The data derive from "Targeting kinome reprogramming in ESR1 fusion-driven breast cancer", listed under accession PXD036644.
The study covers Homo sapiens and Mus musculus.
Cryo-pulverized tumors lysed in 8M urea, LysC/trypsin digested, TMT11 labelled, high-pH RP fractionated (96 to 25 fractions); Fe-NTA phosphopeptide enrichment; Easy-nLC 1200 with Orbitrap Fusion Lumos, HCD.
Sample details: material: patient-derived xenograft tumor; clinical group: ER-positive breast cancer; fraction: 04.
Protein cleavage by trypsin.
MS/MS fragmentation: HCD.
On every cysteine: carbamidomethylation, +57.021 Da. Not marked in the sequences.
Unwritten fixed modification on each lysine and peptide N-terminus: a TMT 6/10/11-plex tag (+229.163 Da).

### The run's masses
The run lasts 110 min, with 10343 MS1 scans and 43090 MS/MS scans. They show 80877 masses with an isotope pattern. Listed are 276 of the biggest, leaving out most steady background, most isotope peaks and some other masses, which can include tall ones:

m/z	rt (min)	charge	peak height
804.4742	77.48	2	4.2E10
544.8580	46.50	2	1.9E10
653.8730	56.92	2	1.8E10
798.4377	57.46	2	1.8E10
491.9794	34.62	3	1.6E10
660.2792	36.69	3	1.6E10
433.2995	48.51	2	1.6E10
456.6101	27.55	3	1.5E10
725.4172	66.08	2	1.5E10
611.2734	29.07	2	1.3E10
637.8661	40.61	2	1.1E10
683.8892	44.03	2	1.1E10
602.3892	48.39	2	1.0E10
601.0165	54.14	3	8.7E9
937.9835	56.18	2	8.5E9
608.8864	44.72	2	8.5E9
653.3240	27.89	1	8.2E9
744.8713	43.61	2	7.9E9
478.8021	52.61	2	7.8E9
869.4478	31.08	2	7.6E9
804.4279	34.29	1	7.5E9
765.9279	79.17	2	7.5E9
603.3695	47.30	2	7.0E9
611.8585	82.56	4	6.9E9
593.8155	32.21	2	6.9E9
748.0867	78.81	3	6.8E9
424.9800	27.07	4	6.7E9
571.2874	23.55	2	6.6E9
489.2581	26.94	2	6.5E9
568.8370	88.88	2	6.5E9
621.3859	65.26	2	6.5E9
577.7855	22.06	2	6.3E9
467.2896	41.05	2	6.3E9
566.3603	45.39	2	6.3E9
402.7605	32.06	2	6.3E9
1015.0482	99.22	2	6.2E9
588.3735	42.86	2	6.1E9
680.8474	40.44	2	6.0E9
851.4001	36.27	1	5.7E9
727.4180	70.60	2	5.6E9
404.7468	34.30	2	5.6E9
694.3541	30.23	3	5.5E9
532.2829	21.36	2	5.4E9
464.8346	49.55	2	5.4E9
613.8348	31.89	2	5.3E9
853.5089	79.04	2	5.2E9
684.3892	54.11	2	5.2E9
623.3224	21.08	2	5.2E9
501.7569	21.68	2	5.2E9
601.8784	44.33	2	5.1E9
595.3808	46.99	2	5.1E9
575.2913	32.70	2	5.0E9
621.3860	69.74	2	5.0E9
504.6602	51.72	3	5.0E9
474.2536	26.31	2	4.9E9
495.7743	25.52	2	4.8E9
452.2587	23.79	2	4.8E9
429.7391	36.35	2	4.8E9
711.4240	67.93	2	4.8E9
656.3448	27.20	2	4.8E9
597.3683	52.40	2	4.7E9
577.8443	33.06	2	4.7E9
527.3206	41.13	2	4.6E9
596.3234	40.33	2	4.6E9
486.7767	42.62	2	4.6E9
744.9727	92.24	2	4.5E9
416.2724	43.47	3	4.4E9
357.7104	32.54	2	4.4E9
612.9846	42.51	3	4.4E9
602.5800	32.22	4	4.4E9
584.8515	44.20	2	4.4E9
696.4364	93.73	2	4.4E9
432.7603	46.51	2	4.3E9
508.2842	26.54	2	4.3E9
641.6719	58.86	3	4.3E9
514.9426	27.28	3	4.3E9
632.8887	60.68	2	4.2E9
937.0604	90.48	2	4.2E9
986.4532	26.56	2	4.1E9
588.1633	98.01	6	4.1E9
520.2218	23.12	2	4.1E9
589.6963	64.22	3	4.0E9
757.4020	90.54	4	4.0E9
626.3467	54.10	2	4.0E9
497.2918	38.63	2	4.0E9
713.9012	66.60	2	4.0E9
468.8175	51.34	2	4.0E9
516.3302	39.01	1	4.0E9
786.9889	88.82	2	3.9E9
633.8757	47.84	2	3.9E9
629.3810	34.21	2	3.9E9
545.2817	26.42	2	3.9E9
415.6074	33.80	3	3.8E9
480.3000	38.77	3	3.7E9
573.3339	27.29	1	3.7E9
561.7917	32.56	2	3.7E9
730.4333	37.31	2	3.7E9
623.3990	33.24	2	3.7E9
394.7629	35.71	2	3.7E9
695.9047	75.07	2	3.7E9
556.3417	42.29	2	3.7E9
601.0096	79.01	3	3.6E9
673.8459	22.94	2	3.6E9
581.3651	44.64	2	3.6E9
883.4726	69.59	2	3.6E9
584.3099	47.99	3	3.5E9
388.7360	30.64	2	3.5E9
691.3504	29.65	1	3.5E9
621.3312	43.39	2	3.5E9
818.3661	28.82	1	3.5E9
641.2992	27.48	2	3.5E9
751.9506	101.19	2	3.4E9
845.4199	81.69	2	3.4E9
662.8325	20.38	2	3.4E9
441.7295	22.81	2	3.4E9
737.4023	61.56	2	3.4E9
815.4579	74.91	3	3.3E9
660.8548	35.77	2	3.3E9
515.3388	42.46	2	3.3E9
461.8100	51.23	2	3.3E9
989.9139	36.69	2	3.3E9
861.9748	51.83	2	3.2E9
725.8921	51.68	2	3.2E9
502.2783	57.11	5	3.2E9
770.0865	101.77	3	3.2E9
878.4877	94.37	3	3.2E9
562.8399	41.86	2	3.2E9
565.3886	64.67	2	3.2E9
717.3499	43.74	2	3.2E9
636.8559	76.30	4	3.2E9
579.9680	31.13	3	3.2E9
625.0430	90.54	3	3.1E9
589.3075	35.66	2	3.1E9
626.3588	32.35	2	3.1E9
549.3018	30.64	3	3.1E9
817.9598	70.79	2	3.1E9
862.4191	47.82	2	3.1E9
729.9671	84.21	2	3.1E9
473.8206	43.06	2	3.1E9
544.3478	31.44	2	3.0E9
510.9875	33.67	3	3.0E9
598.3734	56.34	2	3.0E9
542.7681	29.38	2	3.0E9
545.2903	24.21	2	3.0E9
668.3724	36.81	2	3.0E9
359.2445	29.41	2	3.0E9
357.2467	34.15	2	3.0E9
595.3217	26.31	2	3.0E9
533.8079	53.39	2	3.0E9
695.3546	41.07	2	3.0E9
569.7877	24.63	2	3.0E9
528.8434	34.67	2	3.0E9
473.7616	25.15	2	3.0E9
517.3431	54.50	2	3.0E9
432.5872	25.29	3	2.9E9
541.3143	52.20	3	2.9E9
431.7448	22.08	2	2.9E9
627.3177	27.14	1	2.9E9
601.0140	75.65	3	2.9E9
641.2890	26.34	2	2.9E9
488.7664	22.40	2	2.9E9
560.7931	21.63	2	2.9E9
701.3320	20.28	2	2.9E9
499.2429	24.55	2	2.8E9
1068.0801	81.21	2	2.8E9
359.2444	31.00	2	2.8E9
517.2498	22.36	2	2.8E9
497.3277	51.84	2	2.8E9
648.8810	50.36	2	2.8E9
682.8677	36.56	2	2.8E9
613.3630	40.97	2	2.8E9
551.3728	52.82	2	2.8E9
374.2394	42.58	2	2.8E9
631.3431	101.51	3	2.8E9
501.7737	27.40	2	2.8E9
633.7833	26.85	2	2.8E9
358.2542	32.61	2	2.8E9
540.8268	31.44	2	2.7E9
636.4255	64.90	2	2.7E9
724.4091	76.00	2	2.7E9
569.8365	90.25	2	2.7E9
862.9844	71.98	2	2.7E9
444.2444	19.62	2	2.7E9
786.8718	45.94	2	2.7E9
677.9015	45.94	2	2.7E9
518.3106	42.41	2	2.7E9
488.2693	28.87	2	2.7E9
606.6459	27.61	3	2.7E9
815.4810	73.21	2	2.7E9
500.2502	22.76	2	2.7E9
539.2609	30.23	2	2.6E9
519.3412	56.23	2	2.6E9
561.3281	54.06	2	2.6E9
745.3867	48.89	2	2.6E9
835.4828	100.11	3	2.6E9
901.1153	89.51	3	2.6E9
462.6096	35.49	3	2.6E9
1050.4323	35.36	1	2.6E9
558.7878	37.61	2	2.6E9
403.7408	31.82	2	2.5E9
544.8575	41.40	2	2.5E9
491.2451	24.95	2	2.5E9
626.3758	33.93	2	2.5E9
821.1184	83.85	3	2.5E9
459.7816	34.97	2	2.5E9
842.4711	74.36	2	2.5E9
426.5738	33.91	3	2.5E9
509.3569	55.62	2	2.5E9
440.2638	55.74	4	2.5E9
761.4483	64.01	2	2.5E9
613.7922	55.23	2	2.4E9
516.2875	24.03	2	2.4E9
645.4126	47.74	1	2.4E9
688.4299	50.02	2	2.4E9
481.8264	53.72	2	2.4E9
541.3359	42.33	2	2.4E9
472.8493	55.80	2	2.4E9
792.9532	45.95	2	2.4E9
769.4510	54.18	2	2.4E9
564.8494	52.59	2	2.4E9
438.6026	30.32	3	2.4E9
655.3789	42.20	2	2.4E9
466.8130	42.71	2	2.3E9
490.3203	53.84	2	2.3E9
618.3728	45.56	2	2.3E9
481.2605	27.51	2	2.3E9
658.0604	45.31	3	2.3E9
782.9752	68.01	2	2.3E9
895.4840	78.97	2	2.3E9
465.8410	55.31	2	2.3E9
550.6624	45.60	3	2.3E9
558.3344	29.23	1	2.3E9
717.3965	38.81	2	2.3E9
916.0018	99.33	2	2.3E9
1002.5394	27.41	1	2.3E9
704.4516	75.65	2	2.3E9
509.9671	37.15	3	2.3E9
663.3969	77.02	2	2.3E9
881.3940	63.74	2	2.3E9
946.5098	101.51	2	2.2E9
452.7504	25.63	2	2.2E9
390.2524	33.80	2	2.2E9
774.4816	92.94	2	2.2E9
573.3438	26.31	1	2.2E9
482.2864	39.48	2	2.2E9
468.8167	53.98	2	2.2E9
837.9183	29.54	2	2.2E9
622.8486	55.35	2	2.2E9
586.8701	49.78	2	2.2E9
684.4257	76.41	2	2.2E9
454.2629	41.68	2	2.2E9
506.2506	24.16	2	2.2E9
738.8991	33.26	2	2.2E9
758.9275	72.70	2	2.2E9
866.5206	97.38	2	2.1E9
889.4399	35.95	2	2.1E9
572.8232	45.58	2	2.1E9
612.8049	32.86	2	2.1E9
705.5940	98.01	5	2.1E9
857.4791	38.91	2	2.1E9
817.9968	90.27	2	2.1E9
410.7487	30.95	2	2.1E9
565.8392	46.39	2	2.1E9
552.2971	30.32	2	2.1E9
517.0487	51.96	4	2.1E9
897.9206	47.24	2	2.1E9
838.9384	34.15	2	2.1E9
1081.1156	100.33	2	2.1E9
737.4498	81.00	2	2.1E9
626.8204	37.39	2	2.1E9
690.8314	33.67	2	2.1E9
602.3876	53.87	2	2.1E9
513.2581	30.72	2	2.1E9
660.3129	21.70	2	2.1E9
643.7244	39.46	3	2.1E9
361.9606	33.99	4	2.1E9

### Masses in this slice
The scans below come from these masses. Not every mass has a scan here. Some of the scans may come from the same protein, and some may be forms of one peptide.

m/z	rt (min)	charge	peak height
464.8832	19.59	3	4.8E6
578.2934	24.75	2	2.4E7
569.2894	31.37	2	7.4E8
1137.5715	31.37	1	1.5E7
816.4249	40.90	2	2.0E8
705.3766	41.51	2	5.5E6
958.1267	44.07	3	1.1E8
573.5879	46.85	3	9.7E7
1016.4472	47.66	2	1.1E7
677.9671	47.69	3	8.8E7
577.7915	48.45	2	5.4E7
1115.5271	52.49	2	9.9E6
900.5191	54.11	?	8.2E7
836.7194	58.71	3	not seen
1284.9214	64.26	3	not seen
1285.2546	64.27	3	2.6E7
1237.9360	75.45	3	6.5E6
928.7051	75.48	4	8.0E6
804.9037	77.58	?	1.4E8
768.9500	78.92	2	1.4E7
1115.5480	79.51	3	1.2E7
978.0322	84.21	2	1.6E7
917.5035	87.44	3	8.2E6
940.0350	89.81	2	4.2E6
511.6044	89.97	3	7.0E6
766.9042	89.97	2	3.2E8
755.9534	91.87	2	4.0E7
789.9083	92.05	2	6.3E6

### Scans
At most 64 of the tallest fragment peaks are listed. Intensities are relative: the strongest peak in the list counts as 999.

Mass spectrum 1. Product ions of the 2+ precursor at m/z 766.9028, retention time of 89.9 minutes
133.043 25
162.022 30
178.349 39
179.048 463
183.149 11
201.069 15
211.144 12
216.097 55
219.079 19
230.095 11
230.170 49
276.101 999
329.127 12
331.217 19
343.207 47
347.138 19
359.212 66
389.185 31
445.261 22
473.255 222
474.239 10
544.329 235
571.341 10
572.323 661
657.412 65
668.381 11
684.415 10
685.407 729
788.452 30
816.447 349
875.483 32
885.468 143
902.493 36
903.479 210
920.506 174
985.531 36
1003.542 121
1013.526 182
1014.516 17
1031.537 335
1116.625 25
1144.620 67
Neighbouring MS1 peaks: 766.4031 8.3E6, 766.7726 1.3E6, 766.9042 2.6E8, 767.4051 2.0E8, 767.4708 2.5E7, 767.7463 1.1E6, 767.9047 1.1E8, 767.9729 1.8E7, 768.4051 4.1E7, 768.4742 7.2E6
Annotated peaks: 179.048 = y1, 276.101 = y2, 389.185 = y3, 359.212 = b1, 473.255 = b2, 572.323 = b3, 685.407 = b4, 816.447 = b5, 903.479 = b6, 1031.537 = b7, 1144.620 = b8, 668.381 = b4-NH3, 885.468 = b6-H2O, 1013.526 = b7-H2O, 1014.516 = b7-NH3, 331.217 = a1, 445.261 = a2, 544.329 = a3, 657.412 = a4, 788.452 = a5, 875.483 = a6, 1003.542 = a7, 1116.625 = a8, 183.149 = internal-LP-CO, 201.069 = internal-MS-H2O, 211.144 = internal-LP, 216.097 = internal-SQ, 219.079 = internal-MS, 329.127 = internal-MSQ-H2O, 347.138 = internal-MSQ, 133.043 = imm(C(cam)), 230.170 = cleaved tag
Ranking:
1) ENVIMSQILPC, probability 0.99

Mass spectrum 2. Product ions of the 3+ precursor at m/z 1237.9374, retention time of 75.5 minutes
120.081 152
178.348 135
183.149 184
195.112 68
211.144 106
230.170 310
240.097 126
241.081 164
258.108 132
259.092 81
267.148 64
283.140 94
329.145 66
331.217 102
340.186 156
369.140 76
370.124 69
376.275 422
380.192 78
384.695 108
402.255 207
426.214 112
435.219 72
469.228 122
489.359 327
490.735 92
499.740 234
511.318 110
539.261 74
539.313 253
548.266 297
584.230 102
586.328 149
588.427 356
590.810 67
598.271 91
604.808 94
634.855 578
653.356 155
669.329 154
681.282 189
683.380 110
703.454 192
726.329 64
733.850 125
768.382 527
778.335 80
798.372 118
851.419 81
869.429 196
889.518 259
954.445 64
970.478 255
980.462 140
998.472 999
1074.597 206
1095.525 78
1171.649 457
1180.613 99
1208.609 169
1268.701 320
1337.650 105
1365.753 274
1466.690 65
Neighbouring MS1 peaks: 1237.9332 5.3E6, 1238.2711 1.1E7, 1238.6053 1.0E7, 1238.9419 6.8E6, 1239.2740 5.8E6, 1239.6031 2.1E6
Annotated peaks: 376.275 = y1, 489.359 = y2, 588.427 = y3, 703.454 = y4, 889.518 = y6, 1074.597 = y8, 1171.649 = y9, 586.328 = y9++, 1268.701 = y10, 634.855 = y10++, 1365.753 = y11, 683.380 = y11++, 331.217 = b1, 402.255 = b2, 539.313 = b3, 653.356 = b4, 768.382 = b5, 384.695 = b5++, 869.429 = b6, 435.219 = b6++, 998.472 = b7, 499.740 = b7++, 1095.525 = b8, 548.266 = b8++, 1208.609 = b9, 604.808 = b9++, 1337.650 = b10, 669.329 = b10++, 1466.690 = b11, 733.850 = b11++, 798.372 = b12++, 851.419 = b6-H2O, 426.214 = b6-H2O++, 980.462 = b7-H2O, 490.735 = b7-H2O++, 539.261 = b8-H2O++, 511.318 = a3, 970.478 = a7, 1180.613 = a9, 183.149 = internal-PI-CO, 195.112 = internal-PP, 211.144 = internal-PI, 240.097 = internal-EQ-H2O, 241.081 = internal-EE-H2O, 258.108 = internal-EQ, 259.092 = internal-EE, 283.140 = internal-PGQ, 329.145 = internal-QEA, 340.186 = internal-EPI, 380.192 = internal-PPGQ, 469.228 = internal-EPIE, 584.230 = internal-PGQGED, 598.271 = internal-PIEEE, 726.329 = internal-PIEEEQ, 120.081 = imm(F), 230.170 = cleaved tag
Ranking:
1) TAHNDTEPIEEEQEAFFEPPPGQGEDVLK, probability 0.99

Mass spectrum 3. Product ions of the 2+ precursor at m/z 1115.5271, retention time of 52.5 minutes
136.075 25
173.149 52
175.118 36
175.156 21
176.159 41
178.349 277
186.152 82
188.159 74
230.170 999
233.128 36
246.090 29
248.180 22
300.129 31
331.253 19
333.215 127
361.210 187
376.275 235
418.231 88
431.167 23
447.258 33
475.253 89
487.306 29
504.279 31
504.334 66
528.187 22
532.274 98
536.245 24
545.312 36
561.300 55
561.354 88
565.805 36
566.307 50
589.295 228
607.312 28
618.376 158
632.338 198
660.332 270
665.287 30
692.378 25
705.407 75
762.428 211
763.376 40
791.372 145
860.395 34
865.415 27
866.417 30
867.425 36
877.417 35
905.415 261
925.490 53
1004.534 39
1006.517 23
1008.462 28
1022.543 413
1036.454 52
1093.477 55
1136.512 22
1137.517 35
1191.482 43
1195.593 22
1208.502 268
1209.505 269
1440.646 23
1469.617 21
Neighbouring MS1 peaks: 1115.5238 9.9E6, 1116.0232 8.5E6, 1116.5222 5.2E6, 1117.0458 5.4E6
Annotated peaks: 376.275 = y1, 504.334 = y2, 561.354 = y3, 618.376 = y4, 705.407 = y5, 762.428 = y6, 925.490 = y7, 1022.543 = y8, 361.210 = b1, 418.231 = b2, 475.253 = b3, 532.274 = b4, 589.295 = b5, 660.332 = b6, 791.372 = b7, 905.415 = b8, 1036.454 = b9, 1093.477 = b10, 1208.502 = b11, 487.306 = y2-NH3, 1004.534 = y8-H2O, 1191.482 = b11-NH3, 333.215 = a1, 447.258 = a3, 504.279 = a4, 561.300 = a5, 632.338 = a6, 763.376 = a7, 877.417 = a8, 1008.462 = a9, 246.090 = internal-MN, 136.075 = imm(Y), 230.170 = cleaved tag, 1209.505 = b11 iso1
Ranking:
1) MGGGGAMNMGDPYGSGGQK, probability 0.99

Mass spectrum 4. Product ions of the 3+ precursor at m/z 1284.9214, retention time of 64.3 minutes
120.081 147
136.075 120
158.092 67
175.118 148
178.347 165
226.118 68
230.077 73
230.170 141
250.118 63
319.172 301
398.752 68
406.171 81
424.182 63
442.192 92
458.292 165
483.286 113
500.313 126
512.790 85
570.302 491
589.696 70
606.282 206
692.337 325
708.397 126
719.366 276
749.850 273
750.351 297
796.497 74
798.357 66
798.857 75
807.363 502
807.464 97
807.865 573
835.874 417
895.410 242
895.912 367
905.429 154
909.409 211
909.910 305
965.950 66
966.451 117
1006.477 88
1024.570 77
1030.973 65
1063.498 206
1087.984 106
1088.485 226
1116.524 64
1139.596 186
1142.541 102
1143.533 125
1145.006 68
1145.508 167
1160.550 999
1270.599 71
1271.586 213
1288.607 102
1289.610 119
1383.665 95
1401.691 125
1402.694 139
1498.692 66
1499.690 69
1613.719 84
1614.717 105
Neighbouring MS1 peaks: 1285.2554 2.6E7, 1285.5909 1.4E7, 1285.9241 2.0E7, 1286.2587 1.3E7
Annotated peaks: 175.118 = y1, 319.172 = y3, 606.282 = y6, 719.366 = y7, 905.429 = y9, 1006.477 = y10, 1063.498 = y11, 1160.550 = y12, 1288.607 = y13, 1401.691 = y14, 500.313 = b3, 1024.570 = b8, 512.790 = b8++, 1139.596 = b9, 570.302 = b9++, 1383.665 = b11, 692.337 = b11++, 1498.692 = b12, 749.850 = b12++, 1613.719 = b13, 807.363 = b13++, 835.874 = b14++, 909.409 = b15++, 965.950 = b16++, 1087.984 = b18++, 1145.006 = b19++, 158.092 = y1-NH3, 1142.541 = y12-H2O, 1143.533 = y12-NH3, 1270.599 = y13-H2O, 1271.586 = y13-NH3, 483.286 = b3-NH3, 708.397 = b5-NH3, 807.464 = b6-NH3, 798.357 = b13-H2O++, 798.857 = b13-NH3++, 226.118 = internal-PQ, 230.077 = internal-DN, 442.192 = internal-PGTGE, 120.081 = imm(F), 136.075 = imm(Y), 230.170 = cleaved tag, 750.351 = b12++ iso1, 807.865 = b13++ iso1, 909.910 = b15++ iso1, 966.451 = b16++ iso1, 1088.485 = b18++ iso1, 1145.508 = b19++ iso1, 1289.610 = y13 iso1, 1402.694 = y14 iso1, 1499.690 = b12 iso1, 1614.717 = b13 iso1
Ranking:
1) GGRPQVAEDEDDDGFIEDNYIQPGTGELGTEGSR, probability 0.99

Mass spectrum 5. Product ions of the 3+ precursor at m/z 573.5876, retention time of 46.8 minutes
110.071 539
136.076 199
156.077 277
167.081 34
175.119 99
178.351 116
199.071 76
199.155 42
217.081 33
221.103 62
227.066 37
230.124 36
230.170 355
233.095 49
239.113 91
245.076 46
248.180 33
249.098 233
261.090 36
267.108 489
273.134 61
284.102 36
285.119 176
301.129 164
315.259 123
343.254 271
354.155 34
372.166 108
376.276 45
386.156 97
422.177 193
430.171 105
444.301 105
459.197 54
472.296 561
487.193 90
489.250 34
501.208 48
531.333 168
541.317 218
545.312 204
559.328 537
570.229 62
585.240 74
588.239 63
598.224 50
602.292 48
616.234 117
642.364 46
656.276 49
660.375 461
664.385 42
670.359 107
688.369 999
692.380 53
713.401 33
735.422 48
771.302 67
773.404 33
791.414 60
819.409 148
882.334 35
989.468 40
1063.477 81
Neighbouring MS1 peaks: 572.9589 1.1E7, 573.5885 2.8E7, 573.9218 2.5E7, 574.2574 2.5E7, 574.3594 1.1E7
Annotated peaks: 156.077 = y1, 285.119 = y2, 422.177 = y3, 585.240 = y4, 656.276 = y5, 771.302 = y6, 386.156 = y6++, 343.254 = b1, 472.296 = b2, 559.328 = b3, 688.369 = b4, 819.409 = b5, 1063.477 = b7, 267.108 = y2-H2O, 882.334 = y7-H2O, 541.317 = b3-H2O, 670.359 = b4-H2O, 315.259 = a1, 444.301 = a2, 531.333 = a3, 660.375 = a4, 791.414 = a5, 199.071 = internal-ES-H2O, 217.081 = internal-ES, 227.066 = internal-ED-H2O, 233.095 = internal-EM-CO, 245.076 = internal-ED, 261.090 = internal-EM, 273.134 = internal-YH-CO, 301.129 = internal-YH, 372.166 = internal-AYH, 430.171 = internal-YHE, 487.193 = internal-DAYH, 501.208 = internal-AYHE, 110.071 = imm(H), 136.076 = imm(Y), 230.170 = cleaved tag
Ranking:
1) LESEMEDAYHEH, probability 0.99

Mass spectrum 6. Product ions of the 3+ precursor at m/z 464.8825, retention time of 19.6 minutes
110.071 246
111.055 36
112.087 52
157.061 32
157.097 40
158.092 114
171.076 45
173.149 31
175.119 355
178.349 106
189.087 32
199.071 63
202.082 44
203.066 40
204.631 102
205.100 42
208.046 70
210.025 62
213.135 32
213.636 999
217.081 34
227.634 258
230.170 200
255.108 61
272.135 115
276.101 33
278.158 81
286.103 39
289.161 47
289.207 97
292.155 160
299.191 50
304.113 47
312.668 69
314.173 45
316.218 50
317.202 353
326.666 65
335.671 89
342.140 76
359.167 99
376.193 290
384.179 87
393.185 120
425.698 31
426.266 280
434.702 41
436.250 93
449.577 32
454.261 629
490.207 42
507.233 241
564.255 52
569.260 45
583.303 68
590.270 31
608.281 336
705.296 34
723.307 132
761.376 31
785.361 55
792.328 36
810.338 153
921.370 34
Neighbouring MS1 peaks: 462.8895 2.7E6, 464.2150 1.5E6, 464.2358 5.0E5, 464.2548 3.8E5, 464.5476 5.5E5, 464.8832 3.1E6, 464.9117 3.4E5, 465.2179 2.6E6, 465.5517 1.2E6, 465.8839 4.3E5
Annotated peaks: 175.119 = y1, 289.161 = y2, 376.193 = y3, 507.233 = y4, 608.281 = y5, 723.307 = y6, 810.338 = y7, 317.202 = b1, 454.261 = b2, 227.634 = b2++, 583.303 = b3, 292.155 = b3++, 335.671 = b4++, 785.361 = b5, 393.185 = b5++, 158.092 = y1-NH3, 272.135 = y2-NH3, 359.167 = y3-NH3, 490.207 = y4-NH3, 590.270 = y5-H2O, 705.296 = y6-H2O, 792.328 = y7-H2O, 921.370 = y8-H2O, 436.250 = b2-H2O, 326.666 = b4-H2O++, 384.179 = b5-H2O++, 434.702 = b6-H2O++, 289.207 = a1, 426.266 = a2, 189.087 = internal-ES-CO, 199.071 = internal-ES-H2O, 202.082 = internal-SN, 203.066 = internal-SD, 217.081 = internal-ES, 286.103 = internal-SDT-H2O, 304.113 = internal-SDT, 110.071 = imm(H), 112.087 = imm(R-NH3), 230.170 = cleaved tag
Ranking:
1) SHESDTMSNR, probability 0.99

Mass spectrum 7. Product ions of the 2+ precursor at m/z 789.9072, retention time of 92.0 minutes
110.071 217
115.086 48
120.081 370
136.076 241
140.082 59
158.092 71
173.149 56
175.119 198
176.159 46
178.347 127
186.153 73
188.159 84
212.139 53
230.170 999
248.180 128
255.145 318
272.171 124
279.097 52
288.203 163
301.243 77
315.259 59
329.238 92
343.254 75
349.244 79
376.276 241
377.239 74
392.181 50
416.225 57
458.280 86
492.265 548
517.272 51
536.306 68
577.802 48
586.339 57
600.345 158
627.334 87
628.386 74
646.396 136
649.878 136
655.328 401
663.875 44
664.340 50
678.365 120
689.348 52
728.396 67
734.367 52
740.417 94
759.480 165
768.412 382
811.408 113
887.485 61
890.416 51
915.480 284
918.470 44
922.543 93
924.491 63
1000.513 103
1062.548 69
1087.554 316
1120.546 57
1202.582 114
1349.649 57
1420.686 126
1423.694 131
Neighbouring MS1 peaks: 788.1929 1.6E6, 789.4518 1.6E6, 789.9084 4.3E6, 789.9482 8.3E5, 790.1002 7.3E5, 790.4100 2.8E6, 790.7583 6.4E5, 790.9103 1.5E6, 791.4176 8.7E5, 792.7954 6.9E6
Annotated peaks: 175.119 = y1, 272.171 = y2, 416.225 = y4, 517.272 = y5, 664.340 = y6, 811.408 = y7, 924.491 = y8, 1087.554 = y9, 1202.582 = y10, 377.239 = b1, 492.265 = b2, 655.328 = b3, 768.412 = b4, 915.480 = b5, 1062.548 = b6, 158.092 = y1-NH3, 255.145 = y2-NH3, 349.244 = a1, 627.334 = a3, 740.417 = a4, 887.485 = a5, 279.097 = internal-DY, 392.181 = internal-DYI, 120.081 = imm(F), 136.076 = imm(Y), 230.170 = cleaved tag
Ranking:
1) FDYIFFTGSPR, probability 0.99

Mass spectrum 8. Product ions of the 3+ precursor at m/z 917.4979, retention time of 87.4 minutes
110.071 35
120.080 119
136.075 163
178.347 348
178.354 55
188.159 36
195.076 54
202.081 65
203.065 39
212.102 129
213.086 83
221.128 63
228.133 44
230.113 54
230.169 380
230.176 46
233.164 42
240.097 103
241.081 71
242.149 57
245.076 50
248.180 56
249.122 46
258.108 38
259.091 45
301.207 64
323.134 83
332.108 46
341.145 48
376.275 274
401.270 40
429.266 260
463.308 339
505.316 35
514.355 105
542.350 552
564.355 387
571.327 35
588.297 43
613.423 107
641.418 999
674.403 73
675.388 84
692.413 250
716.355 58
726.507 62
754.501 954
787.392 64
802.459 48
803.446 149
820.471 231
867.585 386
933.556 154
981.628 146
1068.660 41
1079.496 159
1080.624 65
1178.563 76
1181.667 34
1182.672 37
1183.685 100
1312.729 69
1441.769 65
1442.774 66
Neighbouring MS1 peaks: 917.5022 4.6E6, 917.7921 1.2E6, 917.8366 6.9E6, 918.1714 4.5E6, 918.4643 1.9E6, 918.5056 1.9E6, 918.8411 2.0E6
Annotated peaks: 376.275 = y1, 463.308 = y2, 564.355 = y3, 692.413 = y4, 820.471 = y5, 933.556 = y6, 1080.624 = y7, 1181.667 = y8, 301.207 = b1, 429.266 = b2, 542.350 = b3, 641.418 = b4, 754.501 = b5, 867.585 = b6, 981.628 = b7, 1068.660 = b8, 1183.685 = b9, 1312.729 = b10, 1441.769 = b11, 674.403 = y4-H2O, 675.388 = y4-NH3, 802.459 = y5-H2O, 803.446 = y5-NH3, 401.270 = a2, 514.355 = a3, 613.423 = a4, 726.507 = a5, 202.081 = internal-NS, 203.065 = internal-SD, 212.102 = internal-QT-H2O, 221.128 = internal-TF-CO, 228.133 = internal-IN, 230.113 = internal-QT, 240.097 = internal-EQ-H2O, 241.081 = internal-EE-H2O, 242.149 = internal-QL, 245.076 = internal-DE, 249.122 = internal-TF, 258.108 = internal-EQ, 259.091 = internal-EE, 332.108 = internal-SDE, 120.080 = imm(F), 230.169 = cleaved tag, 1182.672 = y8 iso1, 1442.774 = b11 iso1
Ranking:
1) AQLVIINSDEEQTFLQQTSK, probability 0.99

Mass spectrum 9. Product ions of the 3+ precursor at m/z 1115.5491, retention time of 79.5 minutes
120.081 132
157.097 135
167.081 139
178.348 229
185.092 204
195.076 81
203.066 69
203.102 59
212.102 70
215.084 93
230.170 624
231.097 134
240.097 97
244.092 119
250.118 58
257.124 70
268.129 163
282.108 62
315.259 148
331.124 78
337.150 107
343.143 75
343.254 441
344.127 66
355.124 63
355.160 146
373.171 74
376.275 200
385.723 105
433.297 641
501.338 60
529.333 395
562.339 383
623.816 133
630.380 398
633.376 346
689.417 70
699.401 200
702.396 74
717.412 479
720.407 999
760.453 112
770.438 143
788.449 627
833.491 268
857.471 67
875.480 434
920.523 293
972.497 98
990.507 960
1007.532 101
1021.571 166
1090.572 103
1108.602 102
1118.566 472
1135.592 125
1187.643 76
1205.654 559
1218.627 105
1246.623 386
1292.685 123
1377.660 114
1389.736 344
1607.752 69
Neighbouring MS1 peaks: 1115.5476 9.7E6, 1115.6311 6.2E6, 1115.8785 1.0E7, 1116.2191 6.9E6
Annotated peaks: 376.275 = y1, 433.297 = y2, 562.339 = y3, 633.376 = y4, 720.407 = y5, 833.491 = y6, 920.523 = y7, 1021.571 = y8, 1108.602 = y9, 1205.654 = y10, 1292.685 = y11, 1389.736 = y12, 343.254 = b1, 529.333 = b2, 630.380 = b3, 717.412 = b4, 788.449 = b5, 875.480 = b6, 990.507 = b7, 1118.566 = b8, 1246.623 = b9, 1377.660 = b10, 1607.752 = b12, 702.396 = y5-H2O, 1187.643 = y10-H2O, 699.401 = b4-H2O, 770.438 = b5-H2O, 857.471 = b6-H2O, 972.497 = b7-H2O, 315.259 = a1, 501.338 = a2, 689.417 = a4, 760.453 = a5, 1090.572 = a8, 1218.627 = a9, 157.097 = internal-PS-CO, 167.081 = internal-PS-H2O, 185.092 = internal-PS, 203.066 = internal-SD, 203.102 = internal-TE-CO, 212.102 = internal-NP, 231.097 = internal-TE, 244.092 = internal-DQ, 257.124 = internal-QQ, 331.124 = internal-SDQ, 373.171 = internal-SPST, 120.081 = imm(F), 230.170 = cleaved tag
Ranking:
1) LWTSASDQQMTEFSNPSPSTSISAEGK, probability 0.99

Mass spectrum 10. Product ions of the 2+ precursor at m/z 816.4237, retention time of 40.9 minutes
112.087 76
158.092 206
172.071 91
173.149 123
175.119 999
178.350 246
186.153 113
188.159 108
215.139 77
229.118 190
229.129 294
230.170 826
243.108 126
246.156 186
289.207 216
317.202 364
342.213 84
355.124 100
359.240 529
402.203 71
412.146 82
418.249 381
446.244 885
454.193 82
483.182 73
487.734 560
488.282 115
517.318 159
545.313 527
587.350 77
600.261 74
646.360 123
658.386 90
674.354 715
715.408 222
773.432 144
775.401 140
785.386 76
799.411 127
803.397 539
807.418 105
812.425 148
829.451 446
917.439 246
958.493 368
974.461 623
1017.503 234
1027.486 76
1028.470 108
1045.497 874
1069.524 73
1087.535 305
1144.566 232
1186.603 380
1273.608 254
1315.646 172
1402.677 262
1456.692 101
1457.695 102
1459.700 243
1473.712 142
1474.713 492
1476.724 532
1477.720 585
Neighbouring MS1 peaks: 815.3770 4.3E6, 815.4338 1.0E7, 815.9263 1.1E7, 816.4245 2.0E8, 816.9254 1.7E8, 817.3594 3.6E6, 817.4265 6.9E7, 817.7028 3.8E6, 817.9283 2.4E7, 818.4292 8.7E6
Annotated peaks: 175.119 = y1, 246.156 = y2, 359.240 = y3, 488.282 = y4, 587.350 = y5, 658.386 = y6, 715.408 = y7, 829.451 = y8, 958.493 = y9, 1087.535 = y10, 1186.603 = y11, 1315.646 = y12, 317.202 = b1, 446.244 = b2, 545.313 = b3, 674.354 = b4, 803.397 = b5, 917.439 = b6, 974.461 = b7, 1045.497 = b8, 1144.566 = b9, 1273.608 = b10, 158.092 = y1-NH3, 229.129 = y2-NH3, 342.213 = y3-NH3, 812.425 = y8-NH3, 1069.524 = y10-H2O, 785.386 = b5-H2O, 1027.486 = b8-H2O, 1028.470 = b8-NH3, 289.207 = a1, 418.249 = a2, 517.318 = a3, 646.360 = a4, 775.401 = a5, 1017.503 = a8, 807.418 = p-H2O++, 172.071 = internal-NG, 229.118 = internal-EV, 243.108 = internal-NGA, 112.087 = imm(R-NH3), 230.170 = cleaved tag
Ranking:
1) SEVEENGAVEIAR, probability 0.99

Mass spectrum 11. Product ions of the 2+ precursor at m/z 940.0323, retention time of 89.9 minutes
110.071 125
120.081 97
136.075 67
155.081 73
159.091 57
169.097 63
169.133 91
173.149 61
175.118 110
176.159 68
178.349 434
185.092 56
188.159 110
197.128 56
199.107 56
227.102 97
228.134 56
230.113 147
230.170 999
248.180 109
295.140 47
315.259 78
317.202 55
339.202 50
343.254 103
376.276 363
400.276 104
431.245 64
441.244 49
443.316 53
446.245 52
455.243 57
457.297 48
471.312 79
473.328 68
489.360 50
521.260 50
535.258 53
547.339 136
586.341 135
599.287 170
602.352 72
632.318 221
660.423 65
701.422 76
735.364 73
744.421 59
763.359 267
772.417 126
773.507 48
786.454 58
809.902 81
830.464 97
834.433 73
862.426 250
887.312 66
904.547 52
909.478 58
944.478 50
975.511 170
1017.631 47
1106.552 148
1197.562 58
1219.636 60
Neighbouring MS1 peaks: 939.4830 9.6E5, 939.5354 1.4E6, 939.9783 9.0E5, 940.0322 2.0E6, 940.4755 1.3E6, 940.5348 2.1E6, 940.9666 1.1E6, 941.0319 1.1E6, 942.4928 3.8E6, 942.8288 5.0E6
Annotated peaks: 376.276 = y1, 547.339 = y3, 660.423 = y4, 773.507 = y5, 904.547 = y6, 1017.631 = y7, 317.202 = b1, 431.245 = b2, 632.318 = b4, 763.359 = b5, 862.426 = b6, 975.511 = b7, 1106.552 = b8, 1219.636 = b9, 735.364 = a5, 834.433 = a6, 230.170 = cleaved tag
Ranking:
1) SNSNMVIMLIGNK, probability 0.99

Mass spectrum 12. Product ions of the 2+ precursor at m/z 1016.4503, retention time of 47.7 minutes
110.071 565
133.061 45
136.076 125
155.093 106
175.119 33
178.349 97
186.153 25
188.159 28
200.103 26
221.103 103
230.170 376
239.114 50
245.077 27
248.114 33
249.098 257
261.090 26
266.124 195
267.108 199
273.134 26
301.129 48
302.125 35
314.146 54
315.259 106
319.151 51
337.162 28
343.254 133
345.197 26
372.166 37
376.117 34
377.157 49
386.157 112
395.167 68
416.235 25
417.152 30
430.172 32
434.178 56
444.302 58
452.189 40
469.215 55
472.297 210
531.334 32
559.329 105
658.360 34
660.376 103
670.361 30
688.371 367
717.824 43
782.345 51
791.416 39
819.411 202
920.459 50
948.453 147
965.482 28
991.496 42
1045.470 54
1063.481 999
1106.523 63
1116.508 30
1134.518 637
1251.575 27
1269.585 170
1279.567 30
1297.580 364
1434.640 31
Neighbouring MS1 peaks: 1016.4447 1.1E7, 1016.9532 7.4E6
Relative to scan 5, this peptide measures about 313.15 Da heavier. The peaks in common include that scan's b1, b2, b3, b4, b5 and b7. Shifted by that mass: that scan's y1 to 469.215 (y4 here).
Annotated peaks: 133.061 = y1, 469.215 = y4, 343.254 = b1, 472.297 = b2, 559.329 = b3, 688.371 = b4, 819.411 = b5, 948.453 = b6, 1063.481 = b7, 1134.518 = b8, 1297.580 = b9, 1434.640 = b10, 717.824 = b10++, 782.345 = b11++, 314.146 = y3-H2O, 452.189 = y4-NH3, 670.361 = b4-H2O, 1045.470 = b7-H2O, 1116.508 = b8-H2O, 1279.567 = b9-H2O, 315.259 = a1, 444.302 = a2, 531.334 = a3, 660.376 = a4, 791.416 = a5, 920.459 = a6, 1106.523 = a8, 1269.585 = a9, 200.103 = internal-QA, 239.114 = internal-HE-CO, 245.077 = internal-ED, 249.098 = internal-HE-H2O, 261.090 = internal-EM, 266.124 = internal-HQ, 267.108 = internal-HE, 273.134 = internal-YH-CO, 301.129 = internal-YH, 337.162 = internal-HQA, 372.166 = internal-AYH, 376.117 = internal-MED, 377.157 = internal-EHQ-H2O, 395.167 = internal-EHQ, 430.172 = internal-YHE, 110.071 = imm(H), 136.076 = imm(Y), 230.170 = cleaved tag
Ranking:
1) LESEMEDAYHEHQAN, probability 0.99

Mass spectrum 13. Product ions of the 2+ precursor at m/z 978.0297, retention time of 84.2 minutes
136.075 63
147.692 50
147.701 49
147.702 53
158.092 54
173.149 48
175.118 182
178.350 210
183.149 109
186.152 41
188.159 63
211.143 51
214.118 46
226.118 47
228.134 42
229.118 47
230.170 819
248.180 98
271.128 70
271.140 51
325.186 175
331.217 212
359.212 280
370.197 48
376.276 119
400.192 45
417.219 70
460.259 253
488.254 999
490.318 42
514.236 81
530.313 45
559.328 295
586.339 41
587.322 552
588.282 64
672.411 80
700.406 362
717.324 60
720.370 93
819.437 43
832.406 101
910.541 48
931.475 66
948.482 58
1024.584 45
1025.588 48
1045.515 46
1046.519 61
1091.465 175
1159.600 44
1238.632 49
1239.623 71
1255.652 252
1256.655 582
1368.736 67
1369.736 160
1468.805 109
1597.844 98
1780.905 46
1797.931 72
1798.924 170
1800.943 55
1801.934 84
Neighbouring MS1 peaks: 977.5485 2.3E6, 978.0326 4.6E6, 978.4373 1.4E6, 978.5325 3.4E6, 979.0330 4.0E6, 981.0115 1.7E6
Annotated peaks: 175.118 = y1, 417.219 = y4, 832.406 = y8, 931.475 = y9, 1045.515 = y10, 1255.652 = y12, 1368.736 = y13, 359.212 = b1, 488.254 = b2, 587.322 = b3, 700.406 = b4, 910.541 = b6, 1024.584 = b7, 158.092 = y1-NH3, 400.192 = y4-NH3, 514.236 = y5-NH3, 1238.632 = y12-NH3, 331.217 = a1, 460.259 = a2, 559.328 = a3, 672.411 = a4, 183.149 = internal-LP-CO, 211.143 = internal-LP, 214.118 = internal-NV, 228.134 = internal-IN, 229.118 = internal-EV, 271.140 = internal-NVG, 325.186 = internal-PIN, 230.170 = cleaved tag, 1025.588 = b7 iso1
Ranking:
1) EEVLPINVGMLNGGQR, probability 0.99

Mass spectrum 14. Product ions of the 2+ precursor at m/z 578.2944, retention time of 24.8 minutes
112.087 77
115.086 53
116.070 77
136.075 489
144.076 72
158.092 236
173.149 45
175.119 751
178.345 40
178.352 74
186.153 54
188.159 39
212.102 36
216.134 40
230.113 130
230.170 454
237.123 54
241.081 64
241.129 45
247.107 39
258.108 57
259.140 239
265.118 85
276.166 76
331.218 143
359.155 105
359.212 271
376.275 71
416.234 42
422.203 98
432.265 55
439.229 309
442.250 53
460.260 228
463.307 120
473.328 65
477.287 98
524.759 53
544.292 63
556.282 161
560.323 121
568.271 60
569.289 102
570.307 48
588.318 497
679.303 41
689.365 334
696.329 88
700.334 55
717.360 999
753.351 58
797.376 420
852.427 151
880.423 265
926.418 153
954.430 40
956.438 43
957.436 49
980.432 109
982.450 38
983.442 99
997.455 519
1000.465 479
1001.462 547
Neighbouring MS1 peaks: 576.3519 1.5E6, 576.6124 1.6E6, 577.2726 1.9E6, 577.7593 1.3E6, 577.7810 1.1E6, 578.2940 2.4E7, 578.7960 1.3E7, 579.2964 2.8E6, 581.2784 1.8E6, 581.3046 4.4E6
Annotated peaks: 175.119 = y1, 276.166 = y2, 439.229 = y3, 568.271 = y4, 696.329 = y5, 797.376 = y6, 359.212 = b1, 460.260 = b2, 588.318 = b3, 717.360 = b4, 880.423 = b5, 158.092 = y1-NH3, 259.140 = y2-NH3, 422.203 = y3-NH3, 679.303 = y5-NH3, 442.250 = b2-H2O, 570.307 = b3-H2O, 700.334 = b4-NH3, 331.218 = a1, 432.265 = a2, 560.323 = a3, 689.365 = a4, 852.427 = a5, 569.289 = p-H2O++, 212.102 = internal-TQ-H2O, 230.113 = internal-TQ, 237.123 = internal-YT-CO, 247.107 = internal-YT-H2O, 258.108 = internal-QE, 265.118 = internal-YT, 359.155 = internal-TQE, 112.087 = imm(R-NH3), 136.075 = imm(Y), 230.170 = cleaved tag
Ranking:
1) ETQEYTR, probability 0.99

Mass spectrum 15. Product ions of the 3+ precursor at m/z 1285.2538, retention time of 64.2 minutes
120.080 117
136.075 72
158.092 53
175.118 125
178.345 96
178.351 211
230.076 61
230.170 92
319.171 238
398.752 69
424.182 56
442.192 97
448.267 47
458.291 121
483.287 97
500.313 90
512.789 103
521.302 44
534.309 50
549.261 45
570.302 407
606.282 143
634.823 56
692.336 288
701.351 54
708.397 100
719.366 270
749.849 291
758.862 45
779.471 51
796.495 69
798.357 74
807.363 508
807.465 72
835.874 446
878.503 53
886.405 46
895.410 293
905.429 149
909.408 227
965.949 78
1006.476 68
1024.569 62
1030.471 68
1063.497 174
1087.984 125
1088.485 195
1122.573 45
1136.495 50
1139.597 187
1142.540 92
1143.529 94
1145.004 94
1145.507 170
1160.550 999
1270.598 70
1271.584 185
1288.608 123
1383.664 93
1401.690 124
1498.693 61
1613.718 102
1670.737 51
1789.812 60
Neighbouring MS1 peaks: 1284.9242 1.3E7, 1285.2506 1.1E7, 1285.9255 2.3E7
Annotated peaks: 175.118 = y1, 319.171 = y3, 549.261 = y5, 606.282 = y6, 719.366 = y7, 905.429 = y9, 1006.476 = y10, 1063.497 = y11, 1160.550 = y12, 1288.608 = y13, 1401.690 = y14, 701.351 = y14++, 500.313 = b3, 448.267 = b7++, 1024.569 = b8, 512.789 = b8++, 1139.597 = b9, 570.302 = b9++, 634.823 = b10++, 1383.664 = b11, 692.336 = b11++, 1498.693 = b12, 749.849 = b12++, 1613.718 = b13, 807.363 = b13++, 1670.737 = b14, 835.874 = b14++, 909.408 = b15++, 965.949 = b16++, 1030.471 = b17++, 1087.984 = b18++, 1145.004 = b19++, 158.092 = y1-NH3, 1142.540 = y12-H2O, 1143.529 = y12-NH3, 1270.598 = y13-H2O, 1271.584 = y13-NH3, 483.287 = b3-NH3, 708.397 = b5-NH3, 807.465 = b6-NH3, 878.503 = b7-NH3, 1122.573 = b9-NH3, 798.357 = b13-H2O++, 1136.495 = b19-NH3++, 230.076 = internal-DN, 442.192 = internal-PGTGE, 120.080 = imm(F), 136.075 = imm(Y), 230.170 = cleaved tag, 1088.485 = b18++ iso1, 1145.507 = b19++ iso1
Ranking:
1) GGRPQVAEDEDDDGFIEDNYIQPGTGELGTEGSR picked at isotope +1, probability 0.70
2) GGRPQVAEDEDDDGFIEDN(deam)YIQPGTGELGTEGSR, probability 0.25
The 1 Da shift has two readings: isotope or deamidation.

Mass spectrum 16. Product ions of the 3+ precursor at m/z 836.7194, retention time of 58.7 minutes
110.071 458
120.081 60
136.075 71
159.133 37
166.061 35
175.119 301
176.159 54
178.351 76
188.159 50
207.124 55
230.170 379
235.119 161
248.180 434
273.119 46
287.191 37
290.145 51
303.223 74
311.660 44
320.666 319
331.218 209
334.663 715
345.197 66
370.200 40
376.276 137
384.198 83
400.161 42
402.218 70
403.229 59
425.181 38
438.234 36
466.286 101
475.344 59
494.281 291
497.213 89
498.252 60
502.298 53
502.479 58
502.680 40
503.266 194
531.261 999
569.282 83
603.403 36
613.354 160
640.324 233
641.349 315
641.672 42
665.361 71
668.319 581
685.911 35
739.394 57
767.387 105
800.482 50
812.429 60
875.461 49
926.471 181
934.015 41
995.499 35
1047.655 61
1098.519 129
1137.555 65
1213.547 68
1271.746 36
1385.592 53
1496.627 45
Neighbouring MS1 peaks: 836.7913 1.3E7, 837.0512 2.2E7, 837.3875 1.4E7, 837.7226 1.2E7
Annotated peaks: 175.119 = y1, 290.145 = y2, 403.229 = y3, 502.298 = y4, 665.361 = y5, 812.429 = y6, 926.471 = y7, 1098.519 = y9, 1213.547 = y10, 1385.592 = y12, 345.197 = b1, 402.218 = b2, 531.261 = b3, 668.319 = b4, 334.663 = b4++, 767.387 = b5, 384.198 = b5++, 995.499 = b7, 498.252 = b7++, 273.119 = y2-NH3, 1496.627 = y13-NH3, 503.266 = a3, 640.324 = a4, 739.394 = a5, 425.181 = internal-NFY, 110.071 = imm(H), 120.081 = imm(F), 136.075 = imm(Y), 230.170 = cleaved tag
Ranking:
1) DGEHVIDQGDDGDNFYVIDR, probability 0.99

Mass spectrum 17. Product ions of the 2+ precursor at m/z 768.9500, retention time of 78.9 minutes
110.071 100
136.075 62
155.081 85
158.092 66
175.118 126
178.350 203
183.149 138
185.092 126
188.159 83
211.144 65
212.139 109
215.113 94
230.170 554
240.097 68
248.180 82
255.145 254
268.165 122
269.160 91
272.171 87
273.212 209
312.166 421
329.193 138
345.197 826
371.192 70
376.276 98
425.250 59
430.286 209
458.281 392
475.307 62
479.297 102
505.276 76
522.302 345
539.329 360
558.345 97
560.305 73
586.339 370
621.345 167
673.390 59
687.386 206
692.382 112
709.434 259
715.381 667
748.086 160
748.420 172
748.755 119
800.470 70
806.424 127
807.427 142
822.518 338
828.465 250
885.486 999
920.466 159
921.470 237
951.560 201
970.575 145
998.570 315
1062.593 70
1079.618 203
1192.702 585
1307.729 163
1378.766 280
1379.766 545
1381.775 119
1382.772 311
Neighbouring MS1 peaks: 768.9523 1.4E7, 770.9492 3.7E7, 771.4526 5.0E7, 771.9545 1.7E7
Annotated peaks: 175.118 = y1, 272.171 = y2, 329.193 = y3, 539.329 = y5, 709.434 = y7, 822.518 = y8, 951.560 = y9, 1079.618 = y10, 1192.702 = y11, 345.197 = b1, 458.281 = b2, 586.339 = b3, 715.381 = b4, 828.465 = b5, 885.486 = b6, 998.570 = b7, 158.092 = y1-NH3, 255.145 = y2-NH3, 312.166 = y3-NH3, 425.250 = y4-NH3, 522.302 = y5-NH3, 1062.593 = y10-NH3, 430.286 = a2, 558.345 = a3, 687.386 = a4, 800.470 = a5, 970.575 = a7, 155.081 = internal-GP, 183.149 = internal-IP-CO, 211.144 = internal-IP, 268.165 = internal-GIP, 371.192 = internal-LQE, 230.170 = cleaved tag
Ranking:
1) DLQEIGIPLGPR, probability 0.99

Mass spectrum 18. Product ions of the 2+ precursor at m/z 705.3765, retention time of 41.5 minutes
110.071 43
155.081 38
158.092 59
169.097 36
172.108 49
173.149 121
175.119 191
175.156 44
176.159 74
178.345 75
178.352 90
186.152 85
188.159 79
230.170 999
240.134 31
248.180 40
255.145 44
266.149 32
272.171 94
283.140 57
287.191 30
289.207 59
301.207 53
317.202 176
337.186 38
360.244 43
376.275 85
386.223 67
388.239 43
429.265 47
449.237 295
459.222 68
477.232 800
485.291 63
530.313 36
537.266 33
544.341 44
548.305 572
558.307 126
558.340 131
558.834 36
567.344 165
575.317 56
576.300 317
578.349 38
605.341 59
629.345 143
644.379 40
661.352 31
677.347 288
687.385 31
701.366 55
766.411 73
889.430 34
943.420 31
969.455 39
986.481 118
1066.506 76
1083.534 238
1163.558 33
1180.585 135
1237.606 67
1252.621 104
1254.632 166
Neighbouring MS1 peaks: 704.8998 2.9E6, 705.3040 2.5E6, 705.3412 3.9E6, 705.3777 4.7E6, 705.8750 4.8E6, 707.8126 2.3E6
Annotated peaks: 175.119 = y1, 701.366 = y6, 889.430 = y8, 986.481 = y9, 1083.534 = y10, 578.349 = b4, 766.411 = b6, 158.092 = y1-NH3, 969.455 = y9-NH3, 1066.506 = y10-NH3, 230.170 = cleaved tag
Ranking:
1) PPPGMGLNQNR, probability 0.90

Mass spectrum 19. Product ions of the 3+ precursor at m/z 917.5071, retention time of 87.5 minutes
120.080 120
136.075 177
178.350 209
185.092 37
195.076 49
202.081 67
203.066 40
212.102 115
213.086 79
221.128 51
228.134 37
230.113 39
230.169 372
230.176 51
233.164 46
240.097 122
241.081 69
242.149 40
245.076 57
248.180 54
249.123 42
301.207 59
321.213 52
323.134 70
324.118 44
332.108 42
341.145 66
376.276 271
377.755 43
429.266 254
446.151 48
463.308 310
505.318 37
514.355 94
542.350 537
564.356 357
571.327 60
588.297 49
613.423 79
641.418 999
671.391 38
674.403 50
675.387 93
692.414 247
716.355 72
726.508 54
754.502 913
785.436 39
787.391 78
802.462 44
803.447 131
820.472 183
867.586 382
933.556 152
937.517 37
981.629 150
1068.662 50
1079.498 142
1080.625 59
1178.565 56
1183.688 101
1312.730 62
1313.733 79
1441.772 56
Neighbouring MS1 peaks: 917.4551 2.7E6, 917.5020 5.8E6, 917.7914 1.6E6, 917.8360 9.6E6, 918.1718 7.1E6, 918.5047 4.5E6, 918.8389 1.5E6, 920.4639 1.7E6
Same precursor as scan 8 and at about the same time. Recurring here: scan 8's b11, y1, y2, y3, y4, y5, y6 and y7.
Annotated peaks: 376.276 = y1, 463.308 = y2, 564.356 = y3, 692.414 = y4, 820.472 = y5, 933.556 = y6, 1080.625 = y7, 301.207 = b1, 429.266 = b2, 542.350 = b3, 641.418 = b4, 754.502 = b5, 867.586 = b6, 981.629 = b7, 1068.662 = b8, 1183.688 = b9, 1312.730 = b10, 1441.772 = b11, 674.403 = y4-H2O, 675.387 = y4-NH3, 802.462 = y5-H2O, 803.447 = y5-NH3, 514.355 = a3, 613.423 = a4, 726.508 = a5, 202.081 = internal-NS, 203.066 = internal-SD, 212.102 = internal-QT-H2O, 221.128 = internal-TF-CO, 228.134 = internal-IN, 230.113 = internal-QT, 242.149 = internal-QL, 245.076 = internal-DE, 249.123 = internal-TF, 332.108 = internal-SDE, 446.151 = internal-NSDE, 120.080 = imm(F), 230.169 = cleaved tag, 1313.733 = b10 iso1
Ranking:
1) AQLVIINSDEEQTFLQQTSK, probability 0.90

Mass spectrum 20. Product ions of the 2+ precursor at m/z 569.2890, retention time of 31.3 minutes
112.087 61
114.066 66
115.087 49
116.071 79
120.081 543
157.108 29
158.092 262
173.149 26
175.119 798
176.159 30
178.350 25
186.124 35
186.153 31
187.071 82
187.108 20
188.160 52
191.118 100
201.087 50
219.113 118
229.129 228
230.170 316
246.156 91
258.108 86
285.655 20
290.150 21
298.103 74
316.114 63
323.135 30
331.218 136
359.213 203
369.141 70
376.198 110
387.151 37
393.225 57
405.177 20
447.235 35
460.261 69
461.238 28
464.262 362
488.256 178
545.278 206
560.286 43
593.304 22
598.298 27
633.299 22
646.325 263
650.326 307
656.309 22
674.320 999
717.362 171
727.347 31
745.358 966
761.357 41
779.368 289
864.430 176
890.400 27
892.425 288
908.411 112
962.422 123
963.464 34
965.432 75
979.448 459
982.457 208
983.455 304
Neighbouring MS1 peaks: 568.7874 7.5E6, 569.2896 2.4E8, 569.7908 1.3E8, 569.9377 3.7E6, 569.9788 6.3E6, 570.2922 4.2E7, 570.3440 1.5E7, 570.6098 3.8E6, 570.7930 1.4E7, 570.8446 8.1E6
Annotated peaks: 175.119 = y1, 246.156 = y2, 393.225 = y3, 464.262 = y4, 593.304 = y5, 650.326 = y6, 779.368 = y7, 359.213 = b1, 488.256 = b2, 545.278 = b3, 674.320 = b4, 745.358 = b5, 892.425 = b6, 963.464 = b7, 157.108 = y1-H2O, 158.092 = y1-NH3, 229.129 = y2-NH3, 376.198 = y3-NH3, 447.235 = y4-NH3, 633.299 = y6-NH3, 761.357 = y7-H2O, 656.309 = b4-H2O, 727.347 = b5-H2O, 331.218 = a1, 460.261 = a2, 646.325 = a4, 717.362 = a5, 864.430 = a6, 560.286 = p-H2O++, 187.071 = internal-EG, 191.118 = internal-AF-CO, 201.087 = internal-EA, 219.113 = internal-AF, 258.108 = internal-GEA, 290.150 = internal-AFA, 298.103 = internal-EGE-H2O, 316.114 = internal-EGE, 387.151 = internal-EGEA, 405.177 = internal-GEAF, 112.087 = imm(R-NH3), 120.081 = imm(F), 230.170 = cleaved tag
Ranking:
1) EEGEAFAR, probability 0.99

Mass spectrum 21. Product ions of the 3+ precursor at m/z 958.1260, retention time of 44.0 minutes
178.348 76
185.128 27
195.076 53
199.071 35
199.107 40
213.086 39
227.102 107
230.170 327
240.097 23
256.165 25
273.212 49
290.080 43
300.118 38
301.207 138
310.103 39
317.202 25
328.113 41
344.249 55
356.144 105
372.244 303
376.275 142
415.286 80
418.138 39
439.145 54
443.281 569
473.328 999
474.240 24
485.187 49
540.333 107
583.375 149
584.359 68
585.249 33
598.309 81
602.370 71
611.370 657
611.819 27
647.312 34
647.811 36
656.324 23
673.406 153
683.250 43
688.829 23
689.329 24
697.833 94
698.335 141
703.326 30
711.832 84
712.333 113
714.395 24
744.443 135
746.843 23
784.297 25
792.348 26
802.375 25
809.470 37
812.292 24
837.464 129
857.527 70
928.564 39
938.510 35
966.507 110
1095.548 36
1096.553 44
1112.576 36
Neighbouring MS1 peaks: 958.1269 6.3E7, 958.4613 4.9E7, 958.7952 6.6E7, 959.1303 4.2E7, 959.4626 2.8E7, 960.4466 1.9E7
Annotated peaks: none
Ranking: unidentified

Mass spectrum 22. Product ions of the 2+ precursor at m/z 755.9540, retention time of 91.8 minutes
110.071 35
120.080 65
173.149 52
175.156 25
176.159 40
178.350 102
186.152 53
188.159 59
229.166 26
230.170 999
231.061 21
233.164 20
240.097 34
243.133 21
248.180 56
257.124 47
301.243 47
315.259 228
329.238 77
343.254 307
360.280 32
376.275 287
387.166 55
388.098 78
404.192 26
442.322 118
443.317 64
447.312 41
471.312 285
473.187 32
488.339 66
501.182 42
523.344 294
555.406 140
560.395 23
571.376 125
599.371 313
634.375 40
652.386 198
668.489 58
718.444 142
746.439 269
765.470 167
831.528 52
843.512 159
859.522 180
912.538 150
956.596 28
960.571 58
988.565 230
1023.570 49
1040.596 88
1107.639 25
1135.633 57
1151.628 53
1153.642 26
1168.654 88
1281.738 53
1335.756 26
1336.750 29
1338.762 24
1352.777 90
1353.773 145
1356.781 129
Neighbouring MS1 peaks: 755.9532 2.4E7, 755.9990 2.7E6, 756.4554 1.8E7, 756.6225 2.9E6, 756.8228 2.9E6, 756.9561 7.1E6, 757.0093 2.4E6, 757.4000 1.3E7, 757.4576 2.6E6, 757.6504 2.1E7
Annotated peaks: 376.275 = y1, 523.344 = y2, 652.386 = y3, 765.470 = y4, 912.538 = y5, 1040.596 = y6, 1168.654 = y7, 343.254 = b1, 471.312 = b2, 599.371 = b3, 746.439 = b4, 859.522 = b5, 988.565 = b6, 1135.633 = b7, 634.375 = y3-H2O, 1023.570 = y6-NH3, 1151.628 = y7-NH3, 315.259 = a1, 443.317 = a2, 571.376 = a3, 718.444 = a4, 831.528 = a5, 960.571 = a6, 1107.639 = a7, 243.133 = internal-LE, 257.124 = internal-QQ, 404.192 = internal-QQF, 120.080 = imm(F), 230.170 = cleaved tag
Ranking:
1) LQQFLEFK, probability 0.99

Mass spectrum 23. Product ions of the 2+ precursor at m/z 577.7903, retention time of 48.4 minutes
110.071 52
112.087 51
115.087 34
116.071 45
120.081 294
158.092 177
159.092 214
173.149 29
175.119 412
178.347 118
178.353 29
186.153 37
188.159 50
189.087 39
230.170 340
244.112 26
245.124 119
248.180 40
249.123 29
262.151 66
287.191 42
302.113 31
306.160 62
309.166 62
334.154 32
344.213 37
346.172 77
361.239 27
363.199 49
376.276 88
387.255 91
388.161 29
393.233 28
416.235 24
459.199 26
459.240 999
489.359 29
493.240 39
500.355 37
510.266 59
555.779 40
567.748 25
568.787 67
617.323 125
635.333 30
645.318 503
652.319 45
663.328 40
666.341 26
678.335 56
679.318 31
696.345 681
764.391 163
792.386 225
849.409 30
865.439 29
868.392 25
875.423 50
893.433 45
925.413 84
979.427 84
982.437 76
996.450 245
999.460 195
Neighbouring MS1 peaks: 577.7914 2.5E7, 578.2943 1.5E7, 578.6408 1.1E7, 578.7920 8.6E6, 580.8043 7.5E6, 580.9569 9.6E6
Annotated peaks: 175.119 = y1, 262.151 = y2, 363.199 = y3, 510.266 = y4, 696.345 = y5, 868.392 = y7, 287.191 = b1, 344.213 = b2, 459.240 = b3, 645.318 = b4, 792.386 = b5, 893.433 = b6, 158.092 = y1-NH3, 245.124 = y2-NH3, 346.172 = y3-NH3, 493.240 = y4-NH3, 678.335 = y5-H2O, 679.318 = y5-NH3, 875.423 = b6-H2O, 617.323 = a4, 764.391 = a5, 865.439 = a6, 568.787 = p-H2O++, 189.087 = internal-TS, 249.123 = internal-FT, 302.113 = internal-DW, 306.160 = internal-WF-CO, 334.154 = internal-WF, 112.087 = imm(R-NH3), 120.081 = imm(F), 159.092 = imm(W), 230.170 = cleaved tag
Ranking:
1) GGDWFTSR, probability 0.99

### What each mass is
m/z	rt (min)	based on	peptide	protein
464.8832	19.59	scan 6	SHESDTMSNR	UBR3
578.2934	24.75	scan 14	ETQEYTR	UBR3
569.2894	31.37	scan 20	EEGEAFAR	RAB2A (or a close relative)
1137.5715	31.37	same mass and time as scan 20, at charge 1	EEGEAFAR	RAB2A (or a close relative)
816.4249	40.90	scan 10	SEVEENGAVEIAR	PRKAR2B
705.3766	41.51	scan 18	PPPGMGLNQNR	SFPQ
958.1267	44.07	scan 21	unassigned	-
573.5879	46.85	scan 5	LESEMEDAYHEH	SFPQ
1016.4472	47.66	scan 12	LESEMEDAYHEHQAN	SFPQ
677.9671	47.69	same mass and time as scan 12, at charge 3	LESEMEDAYHEHQAN	SFPQ
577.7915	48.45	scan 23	GGDWFTSR	PPP2R1A
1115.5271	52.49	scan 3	MGGGGAMNMGDPYGSGGQK	SFPQ
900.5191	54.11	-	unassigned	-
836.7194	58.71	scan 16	DGEHVIDQGDDGDNFYVIDR	PRKAR2B
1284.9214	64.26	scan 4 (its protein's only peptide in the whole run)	GGRPQVAEDEDDDGFIEDNYIQPGTGELGTEGSR	C1orf210 (rests on one peptide)
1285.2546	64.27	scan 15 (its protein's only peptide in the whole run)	GGRPQVAEDEDDDGFIEDNYIQPGTGELGTEGSR picked at isotope +1 (uncertain)	C1orf210 (rests on one peptide)
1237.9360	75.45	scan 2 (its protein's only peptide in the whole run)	TAHNDTEPIEEEQEAFFEPPPGQGEDVLK	ZNF143 (rests on one peptide)
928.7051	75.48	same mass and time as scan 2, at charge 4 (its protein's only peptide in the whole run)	TAHNDTEPIEEEQEAFFEPPPGQGEDVLK	ZNF143 (rests on one peptide)
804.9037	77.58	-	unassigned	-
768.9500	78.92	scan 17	DLQEIGIPLGPR	DDHD2
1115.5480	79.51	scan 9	LWTSASDQQMTEFSNPSPSTSISAEGK	NDC1
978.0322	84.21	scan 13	EEVLPINVGMLNGGQR	DDHD2
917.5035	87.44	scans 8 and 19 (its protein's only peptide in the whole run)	AQLVIINSDEEQTFLQQTSK	Cd209b (rests on one peptide)
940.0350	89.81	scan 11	SNSNMVIMLIGNK	RAB2A
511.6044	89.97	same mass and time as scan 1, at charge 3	ENVIMSQILPC	PPP2R1A
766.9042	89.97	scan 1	ENVIMSQILPC	PPP2R1A
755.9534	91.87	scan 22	LQQFLEFK	NDC1
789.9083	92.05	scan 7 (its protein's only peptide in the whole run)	FDYIFFTGSPR	ALDH3B1 (or a close relative) (rests on one peptide)

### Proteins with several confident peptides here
- Scans 1 and 23: 2 peptides of Serine/threonine-protein phosphatase 2A 65 kDa regulatory subunit A alpha isoform (PPP2R1A, P30153, Homo sapiens). These scans cover residues 137-144 and 319-329 of its 589 residues.
- Scans 3, 5, 12 and 18: 4 peptides of Splicing factor, proline- and glutamine-rich (SFPQ, P23246, Homo sapiens). These scans cover residues 34-44, 519-533 and 612-630 of its 707 residues.
- Scans 6 and 14: 2 peptides of E3 ubiquitin-protein ligase UBR3 (UBR3, Q6ZT12, Homo sapiens). These scans cover residues 433-442 and 594-600 of its 1888 residues.
- Scans 9 and 22: 2 peptides of Nucleoporin NDC1 (NDC1, Q9BTX1, Homo sapiens). These scans cover residues 484-510 and 666-673 of its 674 residues.
- Scans 10 and 16: 2 peptides of cAMP-dependent protein kinase type II-beta regulatory subunit (PRKAR2B, P31323, Homo sapiens). These scans cover residues 177-196 and 331-343 of its 418 residues.
- Scans 11 and 20: 2 peptides of Ras-related protein Rab-2A (RAB2A, P61019, Homo sapiens). These scans cover residues 108-120 and 132-139 of its 212 residues. 1 of the peptides could also come from a close relative.
- Scans 13 and 17: 2 peptides of Triacylglycerol hydrolase DDHD2 (DDHD2, O94830, Homo sapiens). These scans cover residues 423-434 and 643-658 of its 711 residues.